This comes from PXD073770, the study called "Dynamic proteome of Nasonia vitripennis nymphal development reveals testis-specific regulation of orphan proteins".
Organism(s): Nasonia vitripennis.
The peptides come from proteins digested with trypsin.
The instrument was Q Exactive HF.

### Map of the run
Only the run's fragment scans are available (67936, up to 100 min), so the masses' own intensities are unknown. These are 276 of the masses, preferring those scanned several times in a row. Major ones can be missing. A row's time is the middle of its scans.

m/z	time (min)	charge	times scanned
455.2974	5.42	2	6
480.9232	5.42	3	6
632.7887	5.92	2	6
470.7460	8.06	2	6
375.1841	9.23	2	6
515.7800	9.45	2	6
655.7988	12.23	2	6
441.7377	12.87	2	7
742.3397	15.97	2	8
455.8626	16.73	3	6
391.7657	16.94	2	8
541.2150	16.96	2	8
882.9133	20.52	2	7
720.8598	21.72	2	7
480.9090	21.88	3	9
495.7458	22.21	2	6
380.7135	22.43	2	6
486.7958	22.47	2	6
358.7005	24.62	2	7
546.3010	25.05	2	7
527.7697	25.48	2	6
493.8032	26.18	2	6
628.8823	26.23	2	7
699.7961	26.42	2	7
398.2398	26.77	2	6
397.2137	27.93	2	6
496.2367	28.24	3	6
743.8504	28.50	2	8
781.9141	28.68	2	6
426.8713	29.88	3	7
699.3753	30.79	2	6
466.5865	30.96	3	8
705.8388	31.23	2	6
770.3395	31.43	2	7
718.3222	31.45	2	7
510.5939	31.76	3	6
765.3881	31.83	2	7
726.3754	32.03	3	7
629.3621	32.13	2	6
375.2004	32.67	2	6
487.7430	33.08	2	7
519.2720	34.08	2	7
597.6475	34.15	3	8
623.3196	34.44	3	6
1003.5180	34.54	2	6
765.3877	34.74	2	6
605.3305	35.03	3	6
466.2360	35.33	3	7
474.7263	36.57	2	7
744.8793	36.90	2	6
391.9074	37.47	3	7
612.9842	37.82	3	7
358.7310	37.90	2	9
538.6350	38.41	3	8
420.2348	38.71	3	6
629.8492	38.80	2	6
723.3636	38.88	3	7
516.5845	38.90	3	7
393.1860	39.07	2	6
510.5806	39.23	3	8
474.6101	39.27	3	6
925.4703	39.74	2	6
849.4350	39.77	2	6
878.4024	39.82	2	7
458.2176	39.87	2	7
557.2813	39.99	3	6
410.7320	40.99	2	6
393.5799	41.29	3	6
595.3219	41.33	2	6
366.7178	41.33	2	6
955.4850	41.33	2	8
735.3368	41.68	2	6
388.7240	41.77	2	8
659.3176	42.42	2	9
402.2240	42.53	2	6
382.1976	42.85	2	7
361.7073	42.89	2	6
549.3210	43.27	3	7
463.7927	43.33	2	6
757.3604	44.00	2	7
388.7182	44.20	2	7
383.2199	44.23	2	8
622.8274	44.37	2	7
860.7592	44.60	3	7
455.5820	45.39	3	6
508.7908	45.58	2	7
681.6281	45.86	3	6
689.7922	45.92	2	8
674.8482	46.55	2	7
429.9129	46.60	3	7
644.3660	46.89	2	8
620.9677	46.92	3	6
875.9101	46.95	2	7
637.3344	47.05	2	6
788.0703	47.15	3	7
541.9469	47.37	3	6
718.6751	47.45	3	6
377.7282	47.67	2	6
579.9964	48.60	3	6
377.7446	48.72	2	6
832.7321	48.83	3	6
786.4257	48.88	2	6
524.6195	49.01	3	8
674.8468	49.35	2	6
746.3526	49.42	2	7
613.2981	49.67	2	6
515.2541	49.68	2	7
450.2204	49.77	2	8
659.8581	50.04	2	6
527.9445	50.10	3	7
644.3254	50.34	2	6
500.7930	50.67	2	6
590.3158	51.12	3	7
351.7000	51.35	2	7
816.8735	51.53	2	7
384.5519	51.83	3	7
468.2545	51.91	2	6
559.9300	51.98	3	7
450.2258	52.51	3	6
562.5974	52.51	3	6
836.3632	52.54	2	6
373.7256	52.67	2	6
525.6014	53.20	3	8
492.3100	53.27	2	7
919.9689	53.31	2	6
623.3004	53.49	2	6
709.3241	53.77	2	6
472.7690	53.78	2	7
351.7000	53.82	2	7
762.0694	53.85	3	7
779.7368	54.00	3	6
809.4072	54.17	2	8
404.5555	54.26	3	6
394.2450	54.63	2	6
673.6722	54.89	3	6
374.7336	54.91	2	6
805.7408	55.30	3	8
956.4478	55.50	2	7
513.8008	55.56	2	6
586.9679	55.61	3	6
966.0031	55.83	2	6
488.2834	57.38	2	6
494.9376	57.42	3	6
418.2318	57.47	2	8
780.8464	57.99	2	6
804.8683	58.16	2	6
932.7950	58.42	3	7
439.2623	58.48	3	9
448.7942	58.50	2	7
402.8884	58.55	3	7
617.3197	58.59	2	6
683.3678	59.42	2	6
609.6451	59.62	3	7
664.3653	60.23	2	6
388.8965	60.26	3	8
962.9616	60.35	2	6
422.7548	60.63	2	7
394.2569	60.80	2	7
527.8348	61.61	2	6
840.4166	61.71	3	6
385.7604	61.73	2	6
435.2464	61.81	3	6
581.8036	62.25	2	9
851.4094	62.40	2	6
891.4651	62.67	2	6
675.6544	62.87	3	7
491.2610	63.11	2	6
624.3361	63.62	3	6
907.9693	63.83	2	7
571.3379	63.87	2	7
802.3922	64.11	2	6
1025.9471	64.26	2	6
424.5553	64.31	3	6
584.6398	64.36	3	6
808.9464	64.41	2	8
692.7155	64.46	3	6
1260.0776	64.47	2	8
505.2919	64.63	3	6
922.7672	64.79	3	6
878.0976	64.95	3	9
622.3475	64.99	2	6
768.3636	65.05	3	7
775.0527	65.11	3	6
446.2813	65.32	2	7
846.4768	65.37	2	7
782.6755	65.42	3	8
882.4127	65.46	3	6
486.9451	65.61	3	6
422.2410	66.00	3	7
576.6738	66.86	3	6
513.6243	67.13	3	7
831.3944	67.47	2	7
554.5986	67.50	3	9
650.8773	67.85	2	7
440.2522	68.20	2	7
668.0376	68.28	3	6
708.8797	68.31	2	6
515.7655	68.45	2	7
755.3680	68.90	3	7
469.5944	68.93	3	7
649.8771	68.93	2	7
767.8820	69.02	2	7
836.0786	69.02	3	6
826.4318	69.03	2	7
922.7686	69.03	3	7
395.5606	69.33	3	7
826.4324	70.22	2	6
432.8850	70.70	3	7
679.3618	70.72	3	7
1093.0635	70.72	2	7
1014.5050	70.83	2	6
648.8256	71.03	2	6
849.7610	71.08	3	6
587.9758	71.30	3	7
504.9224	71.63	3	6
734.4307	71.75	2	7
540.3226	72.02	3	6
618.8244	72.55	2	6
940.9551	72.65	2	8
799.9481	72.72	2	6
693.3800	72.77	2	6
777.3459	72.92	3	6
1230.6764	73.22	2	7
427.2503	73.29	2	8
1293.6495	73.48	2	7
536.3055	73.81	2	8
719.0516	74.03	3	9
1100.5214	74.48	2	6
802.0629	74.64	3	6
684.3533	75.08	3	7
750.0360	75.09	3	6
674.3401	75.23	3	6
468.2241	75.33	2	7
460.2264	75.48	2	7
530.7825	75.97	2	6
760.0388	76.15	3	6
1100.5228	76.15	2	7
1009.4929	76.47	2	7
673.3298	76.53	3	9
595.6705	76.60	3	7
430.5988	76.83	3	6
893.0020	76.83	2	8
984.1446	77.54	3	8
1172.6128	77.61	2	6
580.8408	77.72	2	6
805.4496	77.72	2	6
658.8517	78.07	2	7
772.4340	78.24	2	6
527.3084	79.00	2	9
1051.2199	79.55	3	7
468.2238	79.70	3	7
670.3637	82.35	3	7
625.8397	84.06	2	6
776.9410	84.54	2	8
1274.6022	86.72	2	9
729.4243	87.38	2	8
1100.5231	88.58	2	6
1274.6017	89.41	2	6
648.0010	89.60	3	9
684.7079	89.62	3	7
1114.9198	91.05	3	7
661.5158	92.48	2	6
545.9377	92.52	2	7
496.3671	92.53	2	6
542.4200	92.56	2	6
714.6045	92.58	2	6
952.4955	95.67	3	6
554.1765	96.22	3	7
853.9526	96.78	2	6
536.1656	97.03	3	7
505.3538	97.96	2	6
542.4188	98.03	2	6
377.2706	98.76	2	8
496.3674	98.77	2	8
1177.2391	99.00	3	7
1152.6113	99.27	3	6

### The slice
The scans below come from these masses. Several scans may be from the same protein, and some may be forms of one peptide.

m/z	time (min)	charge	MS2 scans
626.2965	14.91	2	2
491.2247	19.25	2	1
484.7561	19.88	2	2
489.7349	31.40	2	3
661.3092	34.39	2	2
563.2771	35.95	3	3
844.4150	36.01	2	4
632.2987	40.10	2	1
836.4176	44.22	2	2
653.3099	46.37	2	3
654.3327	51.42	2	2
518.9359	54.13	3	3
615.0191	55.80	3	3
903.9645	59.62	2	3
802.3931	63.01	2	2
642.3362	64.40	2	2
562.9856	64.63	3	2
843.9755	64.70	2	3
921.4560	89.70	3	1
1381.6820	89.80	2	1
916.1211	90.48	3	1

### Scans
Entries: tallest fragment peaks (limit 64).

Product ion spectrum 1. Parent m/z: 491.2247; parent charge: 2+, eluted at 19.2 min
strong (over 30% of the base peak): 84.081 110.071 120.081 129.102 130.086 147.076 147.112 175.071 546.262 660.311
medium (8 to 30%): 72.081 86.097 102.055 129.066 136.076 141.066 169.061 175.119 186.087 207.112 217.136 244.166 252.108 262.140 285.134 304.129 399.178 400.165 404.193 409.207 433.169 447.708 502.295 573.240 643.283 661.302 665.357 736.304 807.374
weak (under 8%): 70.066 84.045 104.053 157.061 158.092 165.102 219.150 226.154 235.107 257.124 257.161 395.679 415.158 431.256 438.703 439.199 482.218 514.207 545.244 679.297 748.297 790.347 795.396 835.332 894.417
Matched peaks: 84.08 -> imm. K-NH3, 110.07 -> imm. H, 120.08 -> imm. F, 129.10 -> y1-H2O, 130.09 -> y1-NH3, 147.08 -> a2, 147.11 -> y1, 157.06 -> b2-H2O, 175.07 -> b2, 207.11 -> int SF-CO, 235.11 -> int SF, 252.11 -> int NH, 262.14 -> y2, 285.13 -> int HF, 304.13 -> b3-H2O, 395.68 -> y6-NH3++, 399.18 -> int FNH, 404.19 -> y6++, 409.21 -> y3, 438.70 -> y7-H2O++, 439.20 -> y7-NH3++, 447.71 -> y7++, 482.22 -> prec-H2O++, 514.21 -> int NHFD, 545.24 -> a5, 546.26 -> y4, 573.24 -> b5, 643.28 -> y5-NH3, 660.31 -> y5, 790.35 -> y6-NH3, 807.37 -> y6, 835.33 -> b7, 894.42 -> y7
ID: SSFNHFDK
Estimated confidence: 99%
Next best: none
From: Alpha-actinin, sarcomeric (A0A7M7QBT2)

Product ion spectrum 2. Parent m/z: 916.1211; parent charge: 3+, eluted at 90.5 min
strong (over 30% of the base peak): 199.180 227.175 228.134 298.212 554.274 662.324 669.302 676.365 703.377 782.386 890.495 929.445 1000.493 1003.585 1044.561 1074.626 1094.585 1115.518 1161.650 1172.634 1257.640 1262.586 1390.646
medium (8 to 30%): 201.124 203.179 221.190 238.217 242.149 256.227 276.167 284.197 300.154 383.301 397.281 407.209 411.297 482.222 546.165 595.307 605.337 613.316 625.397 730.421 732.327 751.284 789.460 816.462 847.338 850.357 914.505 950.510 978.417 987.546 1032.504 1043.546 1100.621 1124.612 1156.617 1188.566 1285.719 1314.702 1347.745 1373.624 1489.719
Matched peaks: 199.18 -> a2, 227.18 -> b2, 228.13 -> int VQ, 276.17 -> y2, 284.20 -> int AIV, 298.21 -> b3, 383.30 -> a4, 397.28 -> int LAIV, 407.21 -> y3, 411.30 -> b4, 554.27 -> y4, 625.40 -> b6, 669.30 -> y5, 782.39 -> y6, 1000.49 -> y8, 1094.59 -> b11, 1115.52 -> y9, 1257.64 -> b12, 1262.59 -> y10, 1373.62 -> y11-NH3, 1390.65 -> y11, 1489.72 -> y12
ID: ILAIVDPNNSGYVQFDAFLDFMTR
Estimated confidence: 99%
Next best: none
From: Alpha-actinin, sarcomeric (A0A7M7QBT2)

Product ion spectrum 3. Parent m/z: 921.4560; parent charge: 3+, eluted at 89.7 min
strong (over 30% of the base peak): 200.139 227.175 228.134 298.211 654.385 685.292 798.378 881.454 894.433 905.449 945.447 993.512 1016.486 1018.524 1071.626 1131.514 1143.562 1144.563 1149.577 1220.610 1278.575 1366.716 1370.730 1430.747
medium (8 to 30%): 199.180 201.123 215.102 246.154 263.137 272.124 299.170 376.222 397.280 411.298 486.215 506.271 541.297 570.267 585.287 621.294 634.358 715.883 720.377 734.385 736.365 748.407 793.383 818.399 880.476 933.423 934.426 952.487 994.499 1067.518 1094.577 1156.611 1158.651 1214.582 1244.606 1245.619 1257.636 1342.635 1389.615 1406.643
Compared with scan 2, this peptide measures about 16.00 Da heavier. The peaks in common include that scan's b2, b3, b4, b11 and b12. Moved by the same mass: scan 2's y4 to 570.27, y5 to 685.29, y6 to 798.38, y8 to 1016.49, y9 to 1131.51.
Matched peaks: 199.18 -> a2, 227.18 -> b2, 298.21 -> b3, 397.28 -> int LAIV, 411.30 -> b4, 506.27 -> y4-CH4SO, 570.27 -> y4, 621.29 -> y5-CH4SO, 685.29 -> y5, 734.39 -> y6-CH4SO, 798.38 -> y6, 881.45 -> y7-CH4SO, 945.45 -> y7, 952.49 -> y8-CH4SO, 1016.49 -> y8, 1067.52 -> y9-CH4SO, 1094.58 -> b11, 1131.51 -> y9, 1214.58 -> y10-CH4SO, 1257.64 -> b12, 1278.58 -> y10, 1342.64 -> y11-CH4SO, 1389.62 -> y11-NH3, 1406.64 -> y11
ID: ILAIVDPNNSGYVQFDAFLDFM(+15.99)TR
Estimated confidence: 99%
Next best: none
From: Alpha-actinin, sarcomeric (A0A7M7QBT2)

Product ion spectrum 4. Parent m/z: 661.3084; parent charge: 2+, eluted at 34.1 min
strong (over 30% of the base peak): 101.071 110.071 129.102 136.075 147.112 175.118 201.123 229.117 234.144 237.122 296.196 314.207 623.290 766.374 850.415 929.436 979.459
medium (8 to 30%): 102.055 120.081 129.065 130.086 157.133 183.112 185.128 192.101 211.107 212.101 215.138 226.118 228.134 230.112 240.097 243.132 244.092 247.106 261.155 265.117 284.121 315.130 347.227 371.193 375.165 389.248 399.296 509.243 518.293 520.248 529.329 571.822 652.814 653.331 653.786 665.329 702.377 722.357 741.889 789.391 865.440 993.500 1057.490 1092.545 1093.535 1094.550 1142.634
Matched peaks: 101.07 -> imm. Q, 102.06 -> imm. E, 136.08 -> imm. Y, 175.12 -> y1, 237.12 -> a2, 247.11 -> b2-H2O, 265.12 -> b2, 375.17 -> b3-H2O, 389.25 -> y3, 518.29 -> y4, 520.25 -> y8-H2O++, 665.33 -> y5, 702.38 -> y6-CH4SO, 766.37 -> y6, 865.44 -> y7-CH4SO, 929.44 -> y7, 993.50 -> y8-CH4SO, 1057.49 -> y8, 1094.55 -> y9-CH4SO
ID: YTQYTM(+15.99)ETLR
Estimated confidence: 99%
Next best: none
From: Alpha-actinin, sarcomeric (A0A7M7QBT2)

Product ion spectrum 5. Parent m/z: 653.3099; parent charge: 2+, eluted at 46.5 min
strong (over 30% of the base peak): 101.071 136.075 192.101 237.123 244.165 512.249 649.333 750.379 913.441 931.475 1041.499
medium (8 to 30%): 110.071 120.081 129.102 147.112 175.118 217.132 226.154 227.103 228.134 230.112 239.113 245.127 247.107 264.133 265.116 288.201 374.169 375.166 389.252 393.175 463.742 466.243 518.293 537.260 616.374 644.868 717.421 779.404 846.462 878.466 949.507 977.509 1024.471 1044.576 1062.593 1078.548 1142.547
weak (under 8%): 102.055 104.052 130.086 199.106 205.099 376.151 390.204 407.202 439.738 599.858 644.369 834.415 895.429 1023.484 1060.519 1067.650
Compared with scan 4, the neutral mass is about 16.00 Da lighter. Recurring here: that scan's b2, y1, y3 and y4. Moved by the same mass: that scan's y5 to 649.33, y6 to 750.38, y7 to 913.44, y8 to 1041.50.
Matched peaks: 101.07 -> imm. Q, 102.06 -> imm. E, 104.05 -> imm. M, 136.08 -> imm. Y, 175.12 -> y1, 230.11 -> int TQ, 237.12 -> a2, 247.11 -> b2-H2O, 265.12 -> b2, 288.20 -> y2, 375.17 -> b3-H2O, 376.15 -> b3-NH3, 389.25 -> y3, 393.18 -> b3, 512.25 -> y8-H2O++, 518.29 -> y4, 649.33 -> y5, 750.38 -> y6, 895.43 -> y7-H2O, 913.44 -> y7, 1023.48 -> y8-H2O, 1024.47 -> y8-NH3, 1041.50 -> y8, 1142.55 -> y9
ID: YTQYTMETLR
Estimated confidence: 99%
Next best: none
From: Alpha-actinin, sarcomeric (A0A7M7QBT2)

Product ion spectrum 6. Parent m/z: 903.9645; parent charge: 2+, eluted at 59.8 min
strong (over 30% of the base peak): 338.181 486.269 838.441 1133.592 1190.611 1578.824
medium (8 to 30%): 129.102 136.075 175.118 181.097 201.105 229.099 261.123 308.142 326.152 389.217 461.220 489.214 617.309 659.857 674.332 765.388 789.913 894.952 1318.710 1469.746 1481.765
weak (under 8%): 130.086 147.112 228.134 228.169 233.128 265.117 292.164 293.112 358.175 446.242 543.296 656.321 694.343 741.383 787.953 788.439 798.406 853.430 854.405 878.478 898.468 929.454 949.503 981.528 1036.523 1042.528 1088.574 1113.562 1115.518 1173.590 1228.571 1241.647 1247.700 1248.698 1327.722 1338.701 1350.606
Matched peaks: 136.08 -> imm. Y, 175.12 -> y1, 201.11 -> a2, 229.10 -> b2, 233.13 -> int PY-CO, 261.12 -> int PY, 292.16 -> int YK, 308.14 -> b3-H2O, 326.15 -> b3, 338.18 -> y2, 358.18 -> int PPY, 389.22 -> int PYK, 461.22 -> a4, 486.27 -> int PPYK, 489.21 -> b4, 617.31 -> b5, 656.32 -> b6-H2O, 659.86 -> y13++, 674.33 -> b6, 694.34 -> y6, 741.38 -> y14++, 765.39 -> y7, 789.91 -> y15++, 838.44 -> y16++, 878.48 -> y8, 894.95 -> prec-H2O++, 929.45 -> b9, 949.50 -> y9, 1036.52 -> y10, 1042.53 -> b10, 1113.56 -> b11, 1133.59 -> y11, 1173.59 -> y12-NH3, 1190.61 -> y12, 1241.65 -> b13, 1318.71 -> y13, 1469.75 -> b15, 1481.77 -> y14, 1578.82 -> y15
ID: MPPYKGPSAIAGALDYR
Estimated confidence: 99%
Next best: none
From: Alpha-actinin, sarcomeric (A0A7M7QBT2)

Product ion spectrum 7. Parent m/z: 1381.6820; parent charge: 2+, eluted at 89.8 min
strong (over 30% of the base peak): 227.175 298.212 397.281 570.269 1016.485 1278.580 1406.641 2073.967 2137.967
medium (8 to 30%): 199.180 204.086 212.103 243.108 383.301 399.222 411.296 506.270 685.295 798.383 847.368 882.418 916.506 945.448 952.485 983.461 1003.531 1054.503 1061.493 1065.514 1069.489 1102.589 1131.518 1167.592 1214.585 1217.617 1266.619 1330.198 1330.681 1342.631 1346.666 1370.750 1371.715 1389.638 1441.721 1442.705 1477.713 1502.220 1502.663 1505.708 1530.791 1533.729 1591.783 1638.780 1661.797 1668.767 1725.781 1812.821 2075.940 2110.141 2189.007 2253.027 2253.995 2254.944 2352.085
Same neutral mass as scan 3, in a different charge state and at about the same time. Shared peaks include scan 3's y4, y5, y6, y7, y8, y9, y10 and y11.
Matched peaks: 199.18 -> a2, 212.10 -> int PN, 227.18 -> b2, 298.21 -> b3, 383.30 -> a4, 397.28 -> int LAIV, 399.22 -> int AIVD, 411.30 -> b4, 506.27 -> y4-CH4SO, 570.27 -> y4, 685.30 -> y5, 798.38 -> y6, 945.45 -> y7, 952.49 -> y8-CH4SO, 1016.49 -> y8, 1069.49 -> y18++, 1131.52 -> y9, 1214.59 -> y10-CH4SO, 1278.58 -> y10, 1342.63 -> y11-CH4SO, 1406.64 -> y11, 1505.71 -> y12, 1661.80 -> y14-CH4SO, 1668.77 -> y13, 1725.78 -> y14, 1812.82 -> y15, 2073.97 -> y18-CH4SO, 2137.97 -> y18
ID: ILAIVDPNNSGYVQFDAFLDFM(+15.99)TR
Estimated confidence: 99%
Next best: none
From: Alpha-actinin, sarcomeric (A0A7M7QBT2)

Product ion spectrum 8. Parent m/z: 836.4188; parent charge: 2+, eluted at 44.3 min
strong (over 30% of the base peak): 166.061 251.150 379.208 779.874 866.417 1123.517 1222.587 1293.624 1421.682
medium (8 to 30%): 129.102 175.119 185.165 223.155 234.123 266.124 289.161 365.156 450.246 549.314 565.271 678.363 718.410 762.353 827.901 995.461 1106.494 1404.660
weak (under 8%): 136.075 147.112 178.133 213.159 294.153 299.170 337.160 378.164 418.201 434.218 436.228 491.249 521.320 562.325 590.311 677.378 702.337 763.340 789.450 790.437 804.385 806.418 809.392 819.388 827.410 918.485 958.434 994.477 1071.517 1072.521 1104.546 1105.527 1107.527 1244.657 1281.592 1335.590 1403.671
Matched peaks: 175.12 -> y1, 223.16 -> a2, 251.15 -> b2, 266.12 -> int HQ, 289.16 -> y2, 299.17 -> int QAV, 337.16 -> int HQA, 379.21 -> b3, 418.20 -> y3, 436.23 -> int HQAV, 450.25 -> b4, 521.32 -> a5, 549.31 -> b5, 565.27 -> y4, 677.38 -> b6, 678.36 -> y5, 702.34 -> y12-H2O++, 779.87 -> y13++, 806.42 -> b7, 809.39 -> y6, 827.41 -> prec-H2O++, 827.90 -> prec-NH3++, 866.42 -> y7, 994.48 -> b9, 995.46 -> y8, 1106.49 -> y9-NH3, 1123.52 -> y9, 1222.59 -> y10, 1293.62 -> y11, 1403.67 -> y12-H2O, 1404.66 -> y12-NH3, 1421.68 -> y12
ID: IHQAVQEGMIFENR
Estimated confidence: 99%
Next best: none
From: Alpha-actinin, sarcomeric (A0A7M7QBT2)

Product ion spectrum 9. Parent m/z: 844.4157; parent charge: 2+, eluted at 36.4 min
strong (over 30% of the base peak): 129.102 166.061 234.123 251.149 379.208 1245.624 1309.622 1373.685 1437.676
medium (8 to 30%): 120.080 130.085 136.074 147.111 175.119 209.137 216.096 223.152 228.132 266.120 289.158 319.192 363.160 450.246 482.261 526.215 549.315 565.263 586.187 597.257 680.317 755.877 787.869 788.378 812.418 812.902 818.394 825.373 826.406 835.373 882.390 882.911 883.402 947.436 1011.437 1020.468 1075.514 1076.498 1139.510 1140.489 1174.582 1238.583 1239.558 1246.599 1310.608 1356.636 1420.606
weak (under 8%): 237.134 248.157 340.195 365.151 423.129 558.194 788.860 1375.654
Against scan 8, this peptide measures about 15.99 Da heavier. Shared peaks include scan 8's b2, b3, b4, b5, y1 and y2. Shifted by that mass, divided by the ion's charge: scan 8's y9 to 1139.51, y10 to 1238.58, y11 to 1309.62, y12 to 1437.68, y13++ to 787.87.
Matched peaks: 120.08 -> imm. F, 175.12 -> y1, 223.15 -> a2, 251.15 -> b2, 289.16 -> y2, 379.21 -> b3, 450.25 -> b4, 549.32 -> b5, 755.88 -> y13-CH4SO++, 787.87 -> y13++, 788.38 -> y13++ isotope, 812.42 -> prec-CH4SO++, 1075.51 -> y9-CH4SO, 1139.51 -> y9, 1174.58 -> y10-CH4SO, 1238.58 -> y10, 1245.62 -> y11-CH4SO, 1309.62 -> y11, 1373.69 -> y12-CH4SO, 1437.68 -> y12
ID: IHQAVQEGM(+15.99)IFENR
Estimated confidence: 99%
Next best: none
From: Alpha-actinin, sarcomeric (A0A7M7QBT2)

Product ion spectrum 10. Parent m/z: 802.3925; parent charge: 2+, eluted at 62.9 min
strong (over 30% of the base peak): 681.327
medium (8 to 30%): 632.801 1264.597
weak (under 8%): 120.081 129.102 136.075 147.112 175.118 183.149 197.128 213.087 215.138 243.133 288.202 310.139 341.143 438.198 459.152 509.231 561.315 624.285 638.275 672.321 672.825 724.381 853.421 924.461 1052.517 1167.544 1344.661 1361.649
Matched peaks: 136.08 -> imm. Y, 175.12 -> y1, 213.09 -> int PD, 215.14 -> a2, 243.13 -> b2, 288.20 -> y2, 310.14 -> int PPD, 341.14 -> int PDQ, 438.20 -> int PPDQ, 509.23 -> int PPDQA, 561.32 -> y4, 624.29 -> y10-NH3++, 632.80 -> y10++, 638.28 -> int PPDQAE, 672.32 -> y11-H2O++, 681.33 -> y11++, 724.38 -> y5, 853.42 -> y6, 924.46 -> y7, 1052.52 -> y8, 1167.54 -> y9, 1264.60 -> y10, 1361.65 -> y11
ID: ELPPDQAEYC(+57.02)ILR
Estimated confidence: 99%
Next best: none
From: Alpha-actinin, sarcomeric (A0A7M7QBT2)

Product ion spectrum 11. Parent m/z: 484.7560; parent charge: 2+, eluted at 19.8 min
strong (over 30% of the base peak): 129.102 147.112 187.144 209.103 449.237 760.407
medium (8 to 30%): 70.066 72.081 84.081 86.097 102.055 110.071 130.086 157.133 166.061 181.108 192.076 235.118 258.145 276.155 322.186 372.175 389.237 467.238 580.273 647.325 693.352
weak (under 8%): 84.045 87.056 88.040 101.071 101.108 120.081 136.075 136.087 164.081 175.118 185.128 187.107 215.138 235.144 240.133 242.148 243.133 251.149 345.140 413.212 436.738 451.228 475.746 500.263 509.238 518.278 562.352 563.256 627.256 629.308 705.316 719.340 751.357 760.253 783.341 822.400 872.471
Matched peaks: 84.05 -> imm. E-H2O, 84.08 -> imm. K-NH3, 86.10 -> imm. L/I, 101.11 -> imm. K, 102.06 -> imm. E, 110.07 -> imm. H, 129.10 -> y1-H2O, 130.09 -> y1-NH3, 147.11 -> y1, 181.11 -> a2, 209.10 -> b2, 215.14 -> int LE-CO, 243.13 -> int LE, 251.15 -> int HL, 258.15 -> y2-H2O, 276.16 -> y2, 322.19 -> b3, 372.18 -> int LEE, 389.24 -> y3, 449.24 -> y7++, 451.23 -> b4, 475.75 -> prec-H2O++, 518.28 -> y4, 580.27 -> b5, 629.31 -> y5-H2O, 647.33 -> y5, 693.35 -> b6, 760.41 -> y6, 822.40 -> b7
ID: AHLEELEK
Estimated confidence: 99%
Next best: none
From: Alpha-actinin, sarcomeric (A0A7M7QBT2)

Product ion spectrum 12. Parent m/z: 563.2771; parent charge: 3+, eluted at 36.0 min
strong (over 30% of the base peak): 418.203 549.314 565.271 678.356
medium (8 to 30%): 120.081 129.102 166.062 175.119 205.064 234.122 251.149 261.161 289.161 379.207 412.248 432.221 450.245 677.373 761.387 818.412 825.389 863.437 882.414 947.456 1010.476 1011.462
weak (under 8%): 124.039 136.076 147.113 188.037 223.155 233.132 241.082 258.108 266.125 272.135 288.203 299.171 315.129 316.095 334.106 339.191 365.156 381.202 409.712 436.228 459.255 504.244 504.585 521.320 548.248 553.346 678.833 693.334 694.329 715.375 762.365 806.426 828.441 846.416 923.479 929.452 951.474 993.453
The same neutral mass as scan 9, at another charge and at about the same time. Recurring here: that scan's b2, b3, b4, b5, y1 and y2.
Matched peaks: 120.08 -> imm. F, 175.12 -> y1, 205.06 -> int GM(+15.99), 223.16 -> a2, 251.15 -> b2, 258.11 -> int QE, 261.16 -> int IF, 266.13 -> int HQ, 272.14 -> y2-NH3, 289.16 -> y2, 299.17 -> int QAV, 315.13 -> int QEG, 316.10 -> int EGM(+15.99)-H2O, 334.11 -> int EGM(+15.99), 339.19 -> b6++, 379.21 -> b3, 418.20 -> y3, 432.22 -> b8++, 436.23 -> int HQAV, 450.25 -> b4, 504.24 -> int IFEN, 521.32 -> a5, 548.25 -> y4-NH3, 549.31 -> b5, 565.27 -> y4, 677.37 -> b6, 678.36 -> y5, 818.41 -> y7-CH4SO, 825.39 -> y6, 846.42 -> b8-NH3, 863.44 -> b8, 882.41 -> y7, 947.46 -> y8-CH4SO, 993.45 -> b9-NH3, 1010.48 -> b9, 1011.46 -> y8
ID: IHQAVQEGM(+15.99)IFENR
Estimated confidence: 99%
Next best: none
From: Alpha-actinin, sarcomeric (A0A7M7QBT2)

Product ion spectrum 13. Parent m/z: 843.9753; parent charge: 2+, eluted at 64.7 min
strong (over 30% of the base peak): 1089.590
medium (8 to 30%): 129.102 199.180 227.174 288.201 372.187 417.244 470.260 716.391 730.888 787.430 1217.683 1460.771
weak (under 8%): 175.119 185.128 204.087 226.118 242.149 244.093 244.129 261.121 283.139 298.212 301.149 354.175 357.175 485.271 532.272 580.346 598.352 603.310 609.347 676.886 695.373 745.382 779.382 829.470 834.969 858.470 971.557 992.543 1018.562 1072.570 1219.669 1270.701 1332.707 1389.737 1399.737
Matched peaks: 175.12 -> y1, 185.13 -> int LA, 199.18 -> a2, 227.17 -> b2, 242.15 -> int LAG, 244.09 -> int AGD, 244.13 -> int DK, 261.12 -> int PY, 288.20 -> y2, 298.21 -> b3, 301.15 -> int GDK, 357.18 -> int LAGD, 372.19 -> int AGDK, 417.24 -> y3, 470.26 -> b5, 532.27 -> y4, 580.35 -> b6-H2O, 598.35 -> b6, 603.31 -> y5, 609.35 -> y10++, 695.37 -> y12++, 716.39 -> y6, 730.89 -> y13++, 787.43 -> y14++, 829.47 -> y7, 834.97 -> prec-H2O++, 858.47 -> b8, 971.56 -> b9, 992.54 -> y8, 1072.57 -> y9-NH3, 1089.59 -> y9, 1217.68 -> y10, 1270.70 -> b12, 1332.71 -> y11, 1389.74 -> y12, 1399.74 -> b13, 1460.77 -> y13
ID: ILAGDKPYILADELR
Estimated confidence: 99%
Next best: none
From: Alpha-actinin, sarcomeric (A0A7M7QBT2)

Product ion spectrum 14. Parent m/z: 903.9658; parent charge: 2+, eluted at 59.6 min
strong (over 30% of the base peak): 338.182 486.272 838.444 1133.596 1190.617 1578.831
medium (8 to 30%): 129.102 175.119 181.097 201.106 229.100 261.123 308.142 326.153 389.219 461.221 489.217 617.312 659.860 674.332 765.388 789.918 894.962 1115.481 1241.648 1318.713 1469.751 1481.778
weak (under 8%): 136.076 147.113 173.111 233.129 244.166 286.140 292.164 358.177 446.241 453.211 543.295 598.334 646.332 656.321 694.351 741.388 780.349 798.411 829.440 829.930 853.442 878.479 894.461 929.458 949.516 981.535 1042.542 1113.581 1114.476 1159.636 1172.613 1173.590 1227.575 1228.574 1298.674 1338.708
Same precursor as scan 6 and at about the same time. The peaks in common include scan 6's y12, y13, y13++, y14, y14++, y15, y15++ and y16++.
Matched peaks: 136.08 -> imm. Y, 175.12 -> y1, 201.11 -> a2, 229.10 -> b2, 233.13 -> int PY-CO, 261.12 -> int PY, 292.16 -> int YK, 308.14 -> b3-H2O, 326.15 -> b3, 338.18 -> y2, 358.18 -> int PPY, 389.22 -> int PYK, 446.24 -> int PYKG, 453.21 -> y3, 461.22 -> a4, 486.27 -> int PPYK, 489.22 -> b4, 543.30 -> int PPYKG, 617.31 -> b5, 656.32 -> b6-H2O, 659.86 -> y13++, 674.33 -> b6, 694.35 -> y6, 741.39 -> y14++, 765.39 -> y7, 789.92 -> y15++, 829.44 -> y16-H2O++, 829.93 -> y16-NH3++, 838.44 -> y16++, 878.48 -> y8, 894.96 -> prec-H2O++, 929.46 -> b9, 949.52 -> y9, 1042.54 -> b10, 1113.58 -> b11, 1133.60 -> y11, 1172.61 -> y12-H2O, 1173.59 -> y12-NH3, 1190.62 -> y12, 1241.65 -> b13, 1318.71 -> y13, 1469.75 -> b15, 1481.78 -> y14, 1578.83 -> y15
ID: MPPYKGPSAIAGALDYR
Estimated confidence: 99%
Next best: none
From: Alpha-actinin, sarcomeric (A0A7M7QBT2)

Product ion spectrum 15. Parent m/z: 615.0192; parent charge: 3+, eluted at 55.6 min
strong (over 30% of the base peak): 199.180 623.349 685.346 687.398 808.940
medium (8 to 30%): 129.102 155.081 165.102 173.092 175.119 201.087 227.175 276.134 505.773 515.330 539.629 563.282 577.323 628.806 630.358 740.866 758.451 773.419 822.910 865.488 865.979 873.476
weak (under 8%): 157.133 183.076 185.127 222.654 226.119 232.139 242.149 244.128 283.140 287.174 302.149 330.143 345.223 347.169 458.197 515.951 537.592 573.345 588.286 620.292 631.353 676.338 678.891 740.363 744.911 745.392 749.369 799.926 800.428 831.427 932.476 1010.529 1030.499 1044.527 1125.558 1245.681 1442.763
Against scan 13, this peptide measures about 156.10 Da heavier. Recurring here: scan 13's b2 and y1. Shifted by that mass, divided by the ion's charge: that scan's y3 to 573.35 (y4 here), y9 to 1245.68 (y10 here), y10++ to 687.40 (y11++ here), y12++ to 773.42 (y13++ here), y13++ to 808.94 (y14++ here).
Matched peaks: 157.13 -> int LA-CO, 175.12 -> y1, 185.13 -> int LA, 199.18 -> a2, 222.65 -> y3++, 227.18 -> b2, 242.15 -> int LAG, 244.13 -> int DK, 287.17 -> y4++, 515.95 -> y13+++, 539.63 -> y14+++, 573.35 -> y4, 577.32 -> y15+++, 623.35 -> y10++, 687.40 -> y11++, 744.91 -> y12++, 773.42 -> y13++, 799.93 -> y14-H2O++, 800.43 -> y14-NH3++, 808.94 -> y14++, 865.49 -> y15++, 1245.68 -> y10
ID: ILAGDKPYILADELRR
Estimated confidence: 99%
Next best: none
From: Alpha-actinin, sarcomeric (A0A7M7QBT2)
Probable second peptide in the scan: EAFQLMDHDKDGILGR, charge 3, m/z 615.64; its peaks: 201.09 -> b2, 232.14 -> y2, 345.22 -> y3, 515.33 -> y5, 630.36 -> y6, 758.45 -> y7, 873.48 -> y8, 1010.53 -> y9, 1125.56 -> y10

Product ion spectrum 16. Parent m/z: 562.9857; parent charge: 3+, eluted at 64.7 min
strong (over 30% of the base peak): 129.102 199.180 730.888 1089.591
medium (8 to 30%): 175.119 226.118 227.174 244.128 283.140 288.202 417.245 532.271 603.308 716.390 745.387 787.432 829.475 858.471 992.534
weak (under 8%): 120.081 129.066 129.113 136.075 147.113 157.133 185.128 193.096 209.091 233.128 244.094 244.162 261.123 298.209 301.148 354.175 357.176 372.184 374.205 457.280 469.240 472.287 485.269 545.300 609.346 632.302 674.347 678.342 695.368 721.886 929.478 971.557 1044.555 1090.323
The same neutral mass as scan 13, in a different charge state and at about the same time. The peaks in common include scan 13's y6, y7, y8, y9, y10++, y12++, y13++ and y14++.
Matched peaks: 129.07 -> int AG, 129.11 -> imm. R, 136.08 -> imm. Y, 157.13 -> int LA-CO, 175.12 -> y1, 185.13 -> int LA, 199.18 -> a2, 227.17 -> b2, 233.13 -> int PY-CO, 244.09 -> int AGD, 244.13 -> int DK, 261.12 -> int PY, 288.20 -> y2, 298.21 -> b3, 301.15 -> int GDK, 357.18 -> int LAGD, 372.18 -> int AGDK, 374.21 -> int PYI, 417.25 -> y3, 532.27 -> y4, 545.30 -> y9++, 603.31 -> y5, 609.35 -> y10++, 695.37 -> y12++, 716.39 -> y6, 721.89 -> y13-H2O++, 730.89 -> y13++, 787.43 -> y14++, 829.48 -> y7, 858.47 -> b8, 971.56 -> b9, 992.53 -> y8, 1089.59 -> y9
ID: ILAGDKPYILADELR
Estimated confidence: 99%
Next best: none
From: Alpha-actinin, sarcomeric (A0A7M7QBT2)

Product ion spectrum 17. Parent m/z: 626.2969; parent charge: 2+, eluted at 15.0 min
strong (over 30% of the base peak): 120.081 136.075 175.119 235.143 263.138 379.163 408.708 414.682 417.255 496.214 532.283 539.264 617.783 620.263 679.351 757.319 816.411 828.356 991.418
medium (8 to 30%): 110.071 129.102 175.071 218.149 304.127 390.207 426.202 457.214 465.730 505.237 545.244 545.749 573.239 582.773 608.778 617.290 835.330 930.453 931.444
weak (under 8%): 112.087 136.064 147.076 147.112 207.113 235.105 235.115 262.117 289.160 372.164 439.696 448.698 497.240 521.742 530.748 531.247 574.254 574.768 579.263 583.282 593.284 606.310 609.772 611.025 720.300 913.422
Against scan 1, the neutral mass is about 270.14 Da heavier. The peaks in common include scan 1's b2, b5 and b7. Shifted by that mass: scan 1's y1 to 417.26 (y3 here), y2 to 532.28 (y4 here), y3 to 679.35 (y5 here), y4 to 816.41 (y6 here), y5 to 930.45 (y7 here).
Matched peaks: 110.07 -> imm. H, 112.09 -> imm. R-NH3, 120.08 -> imm. F, 147.08 -> a2, 175.07 -> b2, 175.12 -> y1, 207.11 -> int SF-CO, 235.11 -> int SF, 262.12 -> int FN, 289.16 -> y2, 304.13 -> b3-H2O, 408.71 -> y6++, 417.26 -> y3, 457.21 -> y7-NH3++, 465.73 -> y7++, 505.24 -> int FDKN, 530.75 -> y8-NH3++, 531.25 -> y8-NH3++ isotope, 532.28 -> y4, 539.26 -> y8++, 545.24 -> a5, 573.24 -> b5, 582.77 -> y9++, 617.29 -> prec-H2O++, 617.78 -> prec-NH3++, 679.35 -> y5, 720.30 -> b6, 816.41 -> y6, 835.33 -> b7, 913.42 -> y7-NH3, 930.45 -> y7
ID: SSFNHFDKNR
Estimated confidence: 99%
Next best: none
From: Alpha-actinin, sarcomeric (A0A7M7QBT2)

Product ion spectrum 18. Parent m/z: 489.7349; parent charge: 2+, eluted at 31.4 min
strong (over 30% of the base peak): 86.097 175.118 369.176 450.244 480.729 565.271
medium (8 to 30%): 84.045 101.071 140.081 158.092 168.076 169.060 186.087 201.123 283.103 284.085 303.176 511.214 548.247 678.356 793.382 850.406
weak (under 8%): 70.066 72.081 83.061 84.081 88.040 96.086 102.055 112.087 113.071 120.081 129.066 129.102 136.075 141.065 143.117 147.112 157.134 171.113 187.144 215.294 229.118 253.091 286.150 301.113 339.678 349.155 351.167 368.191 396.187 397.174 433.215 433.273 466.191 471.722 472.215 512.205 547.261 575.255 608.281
Matched peaks: 84.05 -> imm. Q-NH3, 86.10 -> imm. L/I, 88.04 -> imm. D, 101.07 -> a1, 112.09 -> imm. R-NH3, 120.08 -> imm. F, 158.09 -> a2, 168.08 -> b2-H2O, 169.06 -> b2-NH3, 175.12 -> y1, 186.09 -> b2, 201.12 -> int DI-CO, 229.12 -> int DI, 283.10 -> b3-H2O, 284.09 -> b3-NH3, 286.15 -> y2-NH3, 301.11 -> b3, 303.18 -> y2, 339.68 -> y5++, 396.19 -> b4-H2O, 397.17 -> b4-NH3, 433.22 -> y3-NH3, 450.24 -> y3, 480.73 -> prec-H2O++, 511.21 -> b5-H2O, 547.26 -> y4-H2O, 548.25 -> y4-NH3, 565.27 -> y4, 678.36 -> y5, 793.38 -> y6, 850.41 -> y7
ID: QGDIDFQR
Estimated confidence: 99%
Next best: none
From: Alpha-actinin, sarcomeric (A0A7M7QBT2)

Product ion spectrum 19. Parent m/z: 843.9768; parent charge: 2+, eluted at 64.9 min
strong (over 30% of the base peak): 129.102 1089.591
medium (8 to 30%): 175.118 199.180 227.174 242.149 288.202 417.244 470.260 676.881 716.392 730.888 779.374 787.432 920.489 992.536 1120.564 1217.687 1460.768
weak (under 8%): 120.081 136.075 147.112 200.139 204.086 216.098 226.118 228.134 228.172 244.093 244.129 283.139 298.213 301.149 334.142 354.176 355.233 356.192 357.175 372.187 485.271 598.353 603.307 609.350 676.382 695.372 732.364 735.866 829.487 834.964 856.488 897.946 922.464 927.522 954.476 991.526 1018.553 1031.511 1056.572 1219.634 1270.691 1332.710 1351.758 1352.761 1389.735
Same precursor as scan 13 and at about the same time. Shared peaks include scan 13's y10, y10++, y11, y12, y12++, y13, y13++ and y14++.
Matched peaks: 136.08 -> imm. Y, 175.12 -> y1, 199.18 -> a2, 227.17 -> b2, 242.15 -> int LAG, 244.09 -> int AGD, 244.13 -> int DK, 288.20 -> y2, 298.21 -> b3, 301.15 -> int GDK, 355.23 -> b4, 357.18 -> int LAGD, 372.19 -> int AGDK, 417.24 -> y3, 470.26 -> b5, 598.35 -> b6, 603.31 -> y5, 609.35 -> y10++, 695.37 -> y12++, 716.39 -> y6, 730.89 -> y13++, 787.43 -> y14++, 834.96 -> prec-H2O++, 992.54 -> y8, 1089.59 -> y9, 1217.69 -> y10, 1270.69 -> b12, 1332.71 -> y11, 1389.74 -> y12, 1460.77 -> y13
ID: ILAGDKPYILADELR
Estimated confidence: 99%
Next best: none
From: Alpha-actinin, sarcomeric (A0A7M7QBT2)

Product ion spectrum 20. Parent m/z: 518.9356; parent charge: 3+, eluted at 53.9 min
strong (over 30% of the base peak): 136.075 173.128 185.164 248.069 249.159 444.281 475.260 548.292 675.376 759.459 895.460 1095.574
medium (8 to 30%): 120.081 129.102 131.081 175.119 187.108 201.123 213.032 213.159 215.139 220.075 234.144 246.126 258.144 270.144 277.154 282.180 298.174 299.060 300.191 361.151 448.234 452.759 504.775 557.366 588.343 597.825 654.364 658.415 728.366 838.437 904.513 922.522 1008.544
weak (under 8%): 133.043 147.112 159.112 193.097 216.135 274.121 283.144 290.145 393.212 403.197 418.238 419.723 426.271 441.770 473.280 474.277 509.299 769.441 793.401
Matched peaks: 133.04 -> imm. C(cam), 136.08 -> imm. Y, 159.11 -> int VS-CO, 173.13 -> int SL-CO, 175.12 -> y1, 185.16 -> int LV-CO, 187.11 -> int VS, 201.12 -> int SL, 213.16 -> int LV, 220.08 -> a2, 246.13 -> int C(+57.02)L-CO, 248.07 -> b2, 258.14 -> int SLG, 274.12 -> int C(+57.02)L, 282.18 -> int LVS-H2O, 290.15 -> y2, 300.19 -> int LVS, 361.15 -> b3, 418.24 -> y3, 419.72 -> y7++, 448.23 -> y8++, 475.26 -> y4, 504.78 -> y9++, 548.29 -> y10++, 588.34 -> y5, 597.83 -> y11++, 654.36 -> y12++, 675.38 -> y6, 838.44 -> y7, 895.46 -> y8, 1008.54 -> y9, 1095.57 -> y10
ID: SC(+57.02)LVSLGYSIGKDR
Estimated confidence: 99%
Next best: none
From: Alpha-actinin, sarcomeric (A0A7M7QBT2)
Probable second peptide in the scan: LYTTLPLSK, charge 2, m/z 518.31; its peaks: 147.11 -> y1, 234.14 -> y2, 277.15 -> b2, 444.28 -> y4, 557.37 -> y5, 658.42 -> y6, 759.46 -> y7, 922.52 -> y8

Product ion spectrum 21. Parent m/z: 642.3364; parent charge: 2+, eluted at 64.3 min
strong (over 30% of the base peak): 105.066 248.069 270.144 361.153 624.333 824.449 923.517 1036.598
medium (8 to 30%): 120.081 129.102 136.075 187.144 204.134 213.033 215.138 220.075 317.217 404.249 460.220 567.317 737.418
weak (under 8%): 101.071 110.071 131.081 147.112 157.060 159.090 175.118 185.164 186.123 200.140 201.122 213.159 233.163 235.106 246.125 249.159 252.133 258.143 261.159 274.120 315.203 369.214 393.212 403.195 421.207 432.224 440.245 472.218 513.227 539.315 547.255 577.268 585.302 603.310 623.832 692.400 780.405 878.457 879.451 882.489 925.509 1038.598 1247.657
Compared with scan 20, the neutral mass is about 271.13 Da lighter. The peaks in common include scan 20's b2 and b3. Shifted by that mass: scan 20's y3 to 147.11 (y1 here), y4 to 204.13 (y2 here), y5 to 317.22 (y3 here), y6 to 404.25 (y4 here), y7 to 567.32 (y5 here).
Matched peaks: 129.10 -> y1-H2O, 136.08 -> imm. Y, 147.11 -> y1, 185.16 -> int LV-CO, 186.12 -> y2-H2O, 201.12 -> int SL, 204.13 -> y2, 213.16 -> int LV, 220.08 -> a2, 246.13 -> int C(+57.02)L-CO, 248.07 -> b2, 258.14 -> int SLG, 274.12 -> int C(+57.02)L, 317.22 -> y3, 361.15 -> b3, 369.21 -> y7++, 404.25 -> y4, 421.21 -> int SLGY, 432.22 -> a4, 460.22 -> b4, 547.26 -> b5, 567.32 -> y5, 624.33 -> y6, 737.42 -> y7, 824.45 -> y8, 923.52 -> y9, 1036.60 -> y10
ID: SC(+57.02)LVSLGYSIGK
Estimated confidence: 99%
Next best: none
From: Alpha-actinin, sarcomeric (A0A7M7QBT2)

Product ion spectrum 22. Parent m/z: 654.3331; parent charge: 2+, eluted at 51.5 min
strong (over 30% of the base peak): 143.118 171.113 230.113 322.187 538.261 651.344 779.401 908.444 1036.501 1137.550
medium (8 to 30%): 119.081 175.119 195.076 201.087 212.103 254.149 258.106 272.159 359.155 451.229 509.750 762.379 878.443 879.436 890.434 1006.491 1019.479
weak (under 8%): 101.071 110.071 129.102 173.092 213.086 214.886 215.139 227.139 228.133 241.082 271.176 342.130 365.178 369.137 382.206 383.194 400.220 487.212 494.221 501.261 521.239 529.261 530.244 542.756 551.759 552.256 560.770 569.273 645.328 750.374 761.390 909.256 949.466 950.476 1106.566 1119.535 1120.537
Matched peaks: 101.07 -> imm. Q, 143.12 -> a2, 171.11 -> b2, 175.12 -> y1, 212.10 -> int TQ-H2O, 215.14 -> int IT, 230.11 -> int TQ, 254.15 -> b3-H2O, 258.11 -> int QE, 272.16 -> b3, 322.19 -> y2, 359.16 -> int TQE, 382.21 -> b4-H2O, 383.19 -> b4-NH3, 400.22 -> b4, 451.23 -> y3, 487.21 -> int TQEQ, 509.75 -> y8-H2O++, 521.24 -> y4-NH3, 529.26 -> b5, 538.26 -> y4, 560.77 -> y9-NH3++, 569.27 -> y9++, 645.33 -> prec-H2O++, 651.34 -> y5, 761.39 -> y6-H2O, 762.38 -> y6-NH3, 779.40 -> y6, 890.43 -> y7-H2O, 908.44 -> y7, 1019.48 -> y8-NH3, 1036.50 -> y8, 1119.54 -> y9-H2O, 1120.54 -> y9-H2O isotope, 1137.55 -> y9
ID: GITQEQLSEFR
Estimated confidence: 99%
Next best: none
From: Alpha-actinin, sarcomeric (A0A7M7QBT2)

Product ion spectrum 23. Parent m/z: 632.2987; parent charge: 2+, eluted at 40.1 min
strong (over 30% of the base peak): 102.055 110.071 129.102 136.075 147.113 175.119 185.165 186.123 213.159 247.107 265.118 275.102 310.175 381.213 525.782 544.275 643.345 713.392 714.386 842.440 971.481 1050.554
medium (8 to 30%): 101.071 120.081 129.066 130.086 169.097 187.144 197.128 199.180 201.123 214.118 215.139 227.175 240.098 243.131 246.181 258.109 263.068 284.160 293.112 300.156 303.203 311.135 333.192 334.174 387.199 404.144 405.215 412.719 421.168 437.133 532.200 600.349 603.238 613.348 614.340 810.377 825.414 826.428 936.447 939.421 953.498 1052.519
Matched peaks: 101.07 -> imm. Q, 102.06 -> a1, 129.10 -> y1-H2O, 130.09 -> y1-NH3, 136.08 -> imm. Y, 147.11 -> y1, 240.10 -> int EQ-H2O, 258.11 -> int EQ, 265.12 -> a2, 275.10 -> b2-H2O, 293.11 -> b2, 310.18 -> y2, 334.17 -> int AVY, 381.21 -> y3, 404.14 -> b3-H2O, 405.22 -> int AVYA, 421.17 -> int YEQ, 532.20 -> b4-H2O, 544.28 -> y4, 603.24 -> b5-H2O, 643.35 -> y5, 714.39 -> y6, 825.41 -> y7-NH3, 842.44 -> y7, 971.48 -> y8
ID: EYEQAVYAYK
Estimated confidence: 99%
Next best: none
From: Alpha-actinin, sarcomeric (A0A7M7QBT2)

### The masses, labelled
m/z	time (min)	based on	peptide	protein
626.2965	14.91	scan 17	SSFNHFDKNR	Alpha-actinin, sarcomeric (A0A7M7QBT2)
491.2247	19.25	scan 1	SSFNHFDK	Alpha-actinin, sarcomeric (A0A7M7QBT2)
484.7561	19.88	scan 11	AHLEELEK	Alpha-actinin, sarcomeric (A0A7M7QBT2)
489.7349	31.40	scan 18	QGDIDFQR	Alpha-actinin, sarcomeric (A0A7M7QBT2)
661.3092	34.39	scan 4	YTQYTM(+15.99)ETLR	Alpha-actinin, sarcomeric (A0A7M7QBT2)
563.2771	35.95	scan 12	IHQAVQEGM(+15.99)IFENR	Alpha-actinin, sarcomeric (A0A7M7QBT2)
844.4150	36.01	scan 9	IHQAVQEGM(+15.99)IFENR	Alpha-actinin, sarcomeric (A0A7M7QBT2)
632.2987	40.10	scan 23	EYEQAVYAYK	Alpha-actinin, sarcomeric (A0A7M7QBT2)
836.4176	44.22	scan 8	IHQAVQEGMIFENR	Alpha-actinin, sarcomeric (A0A7M7QBT2)
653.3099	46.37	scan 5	YTQYTMETLR	Alpha-actinin, sarcomeric (A0A7M7QBT2)
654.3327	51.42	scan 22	GITQEQLSEFR	Alpha-actinin, sarcomeric (A0A7M7QBT2)
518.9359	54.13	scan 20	SC(+57.02)LVSLGYSIGKDR	Alpha-actinin, sarcomeric (A0A7M7QBT2)
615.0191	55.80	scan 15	ILAGDKPYILADELRR	Alpha-actinin, sarcomeric (A0A7M7QBT2)
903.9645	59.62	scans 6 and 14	MPPYKGPSAIAGALDYR	Alpha-actinin, sarcomeric (A0A7M7QBT2)
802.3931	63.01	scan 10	ELPPDQAEYC(+57.02)ILR	Alpha-actinin, sarcomeric (A0A7M7QBT2)
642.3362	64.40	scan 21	SC(+57.02)LVSLGYSIGK	Alpha-actinin, sarcomeric (A0A7M7QBT2)
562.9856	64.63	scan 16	ILAGDKPYILADELR	Alpha-actinin, sarcomeric (A0A7M7QBT2)
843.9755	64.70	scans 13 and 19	ILAGDKPYILADELR	Alpha-actinin, sarcomeric (A0A7M7QBT2)
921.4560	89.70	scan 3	ILAIVDPNNSGYVQFDAFLDFM(+15.99)TR	Alpha-actinin, sarcomeric (A0A7M7QBT2)
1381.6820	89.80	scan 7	ILAIVDPNNSGYVQFDAFLDFM(+15.99)TR	Alpha-actinin, sarcomeric (A0A7M7QBT2)
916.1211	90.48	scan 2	ILAIVDPNNSGYVQFDAFLDFMTR	Alpha-actinin, sarcomeric (A0A7M7QBT2)

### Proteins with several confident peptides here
- Scans 1, 2, 3, 4, 5, 6, 7, 8, 9, 10, 11, 12, 13, 14, 15, 16, 17, 18, 19, 20, 21, 22 and 23: 15 peptides of Alpha-actinin, sarcomeric (A0A7M7QBT2). These scans cover residues 672-713, 741-761, 772-817 and 834-879 of its 891 residues.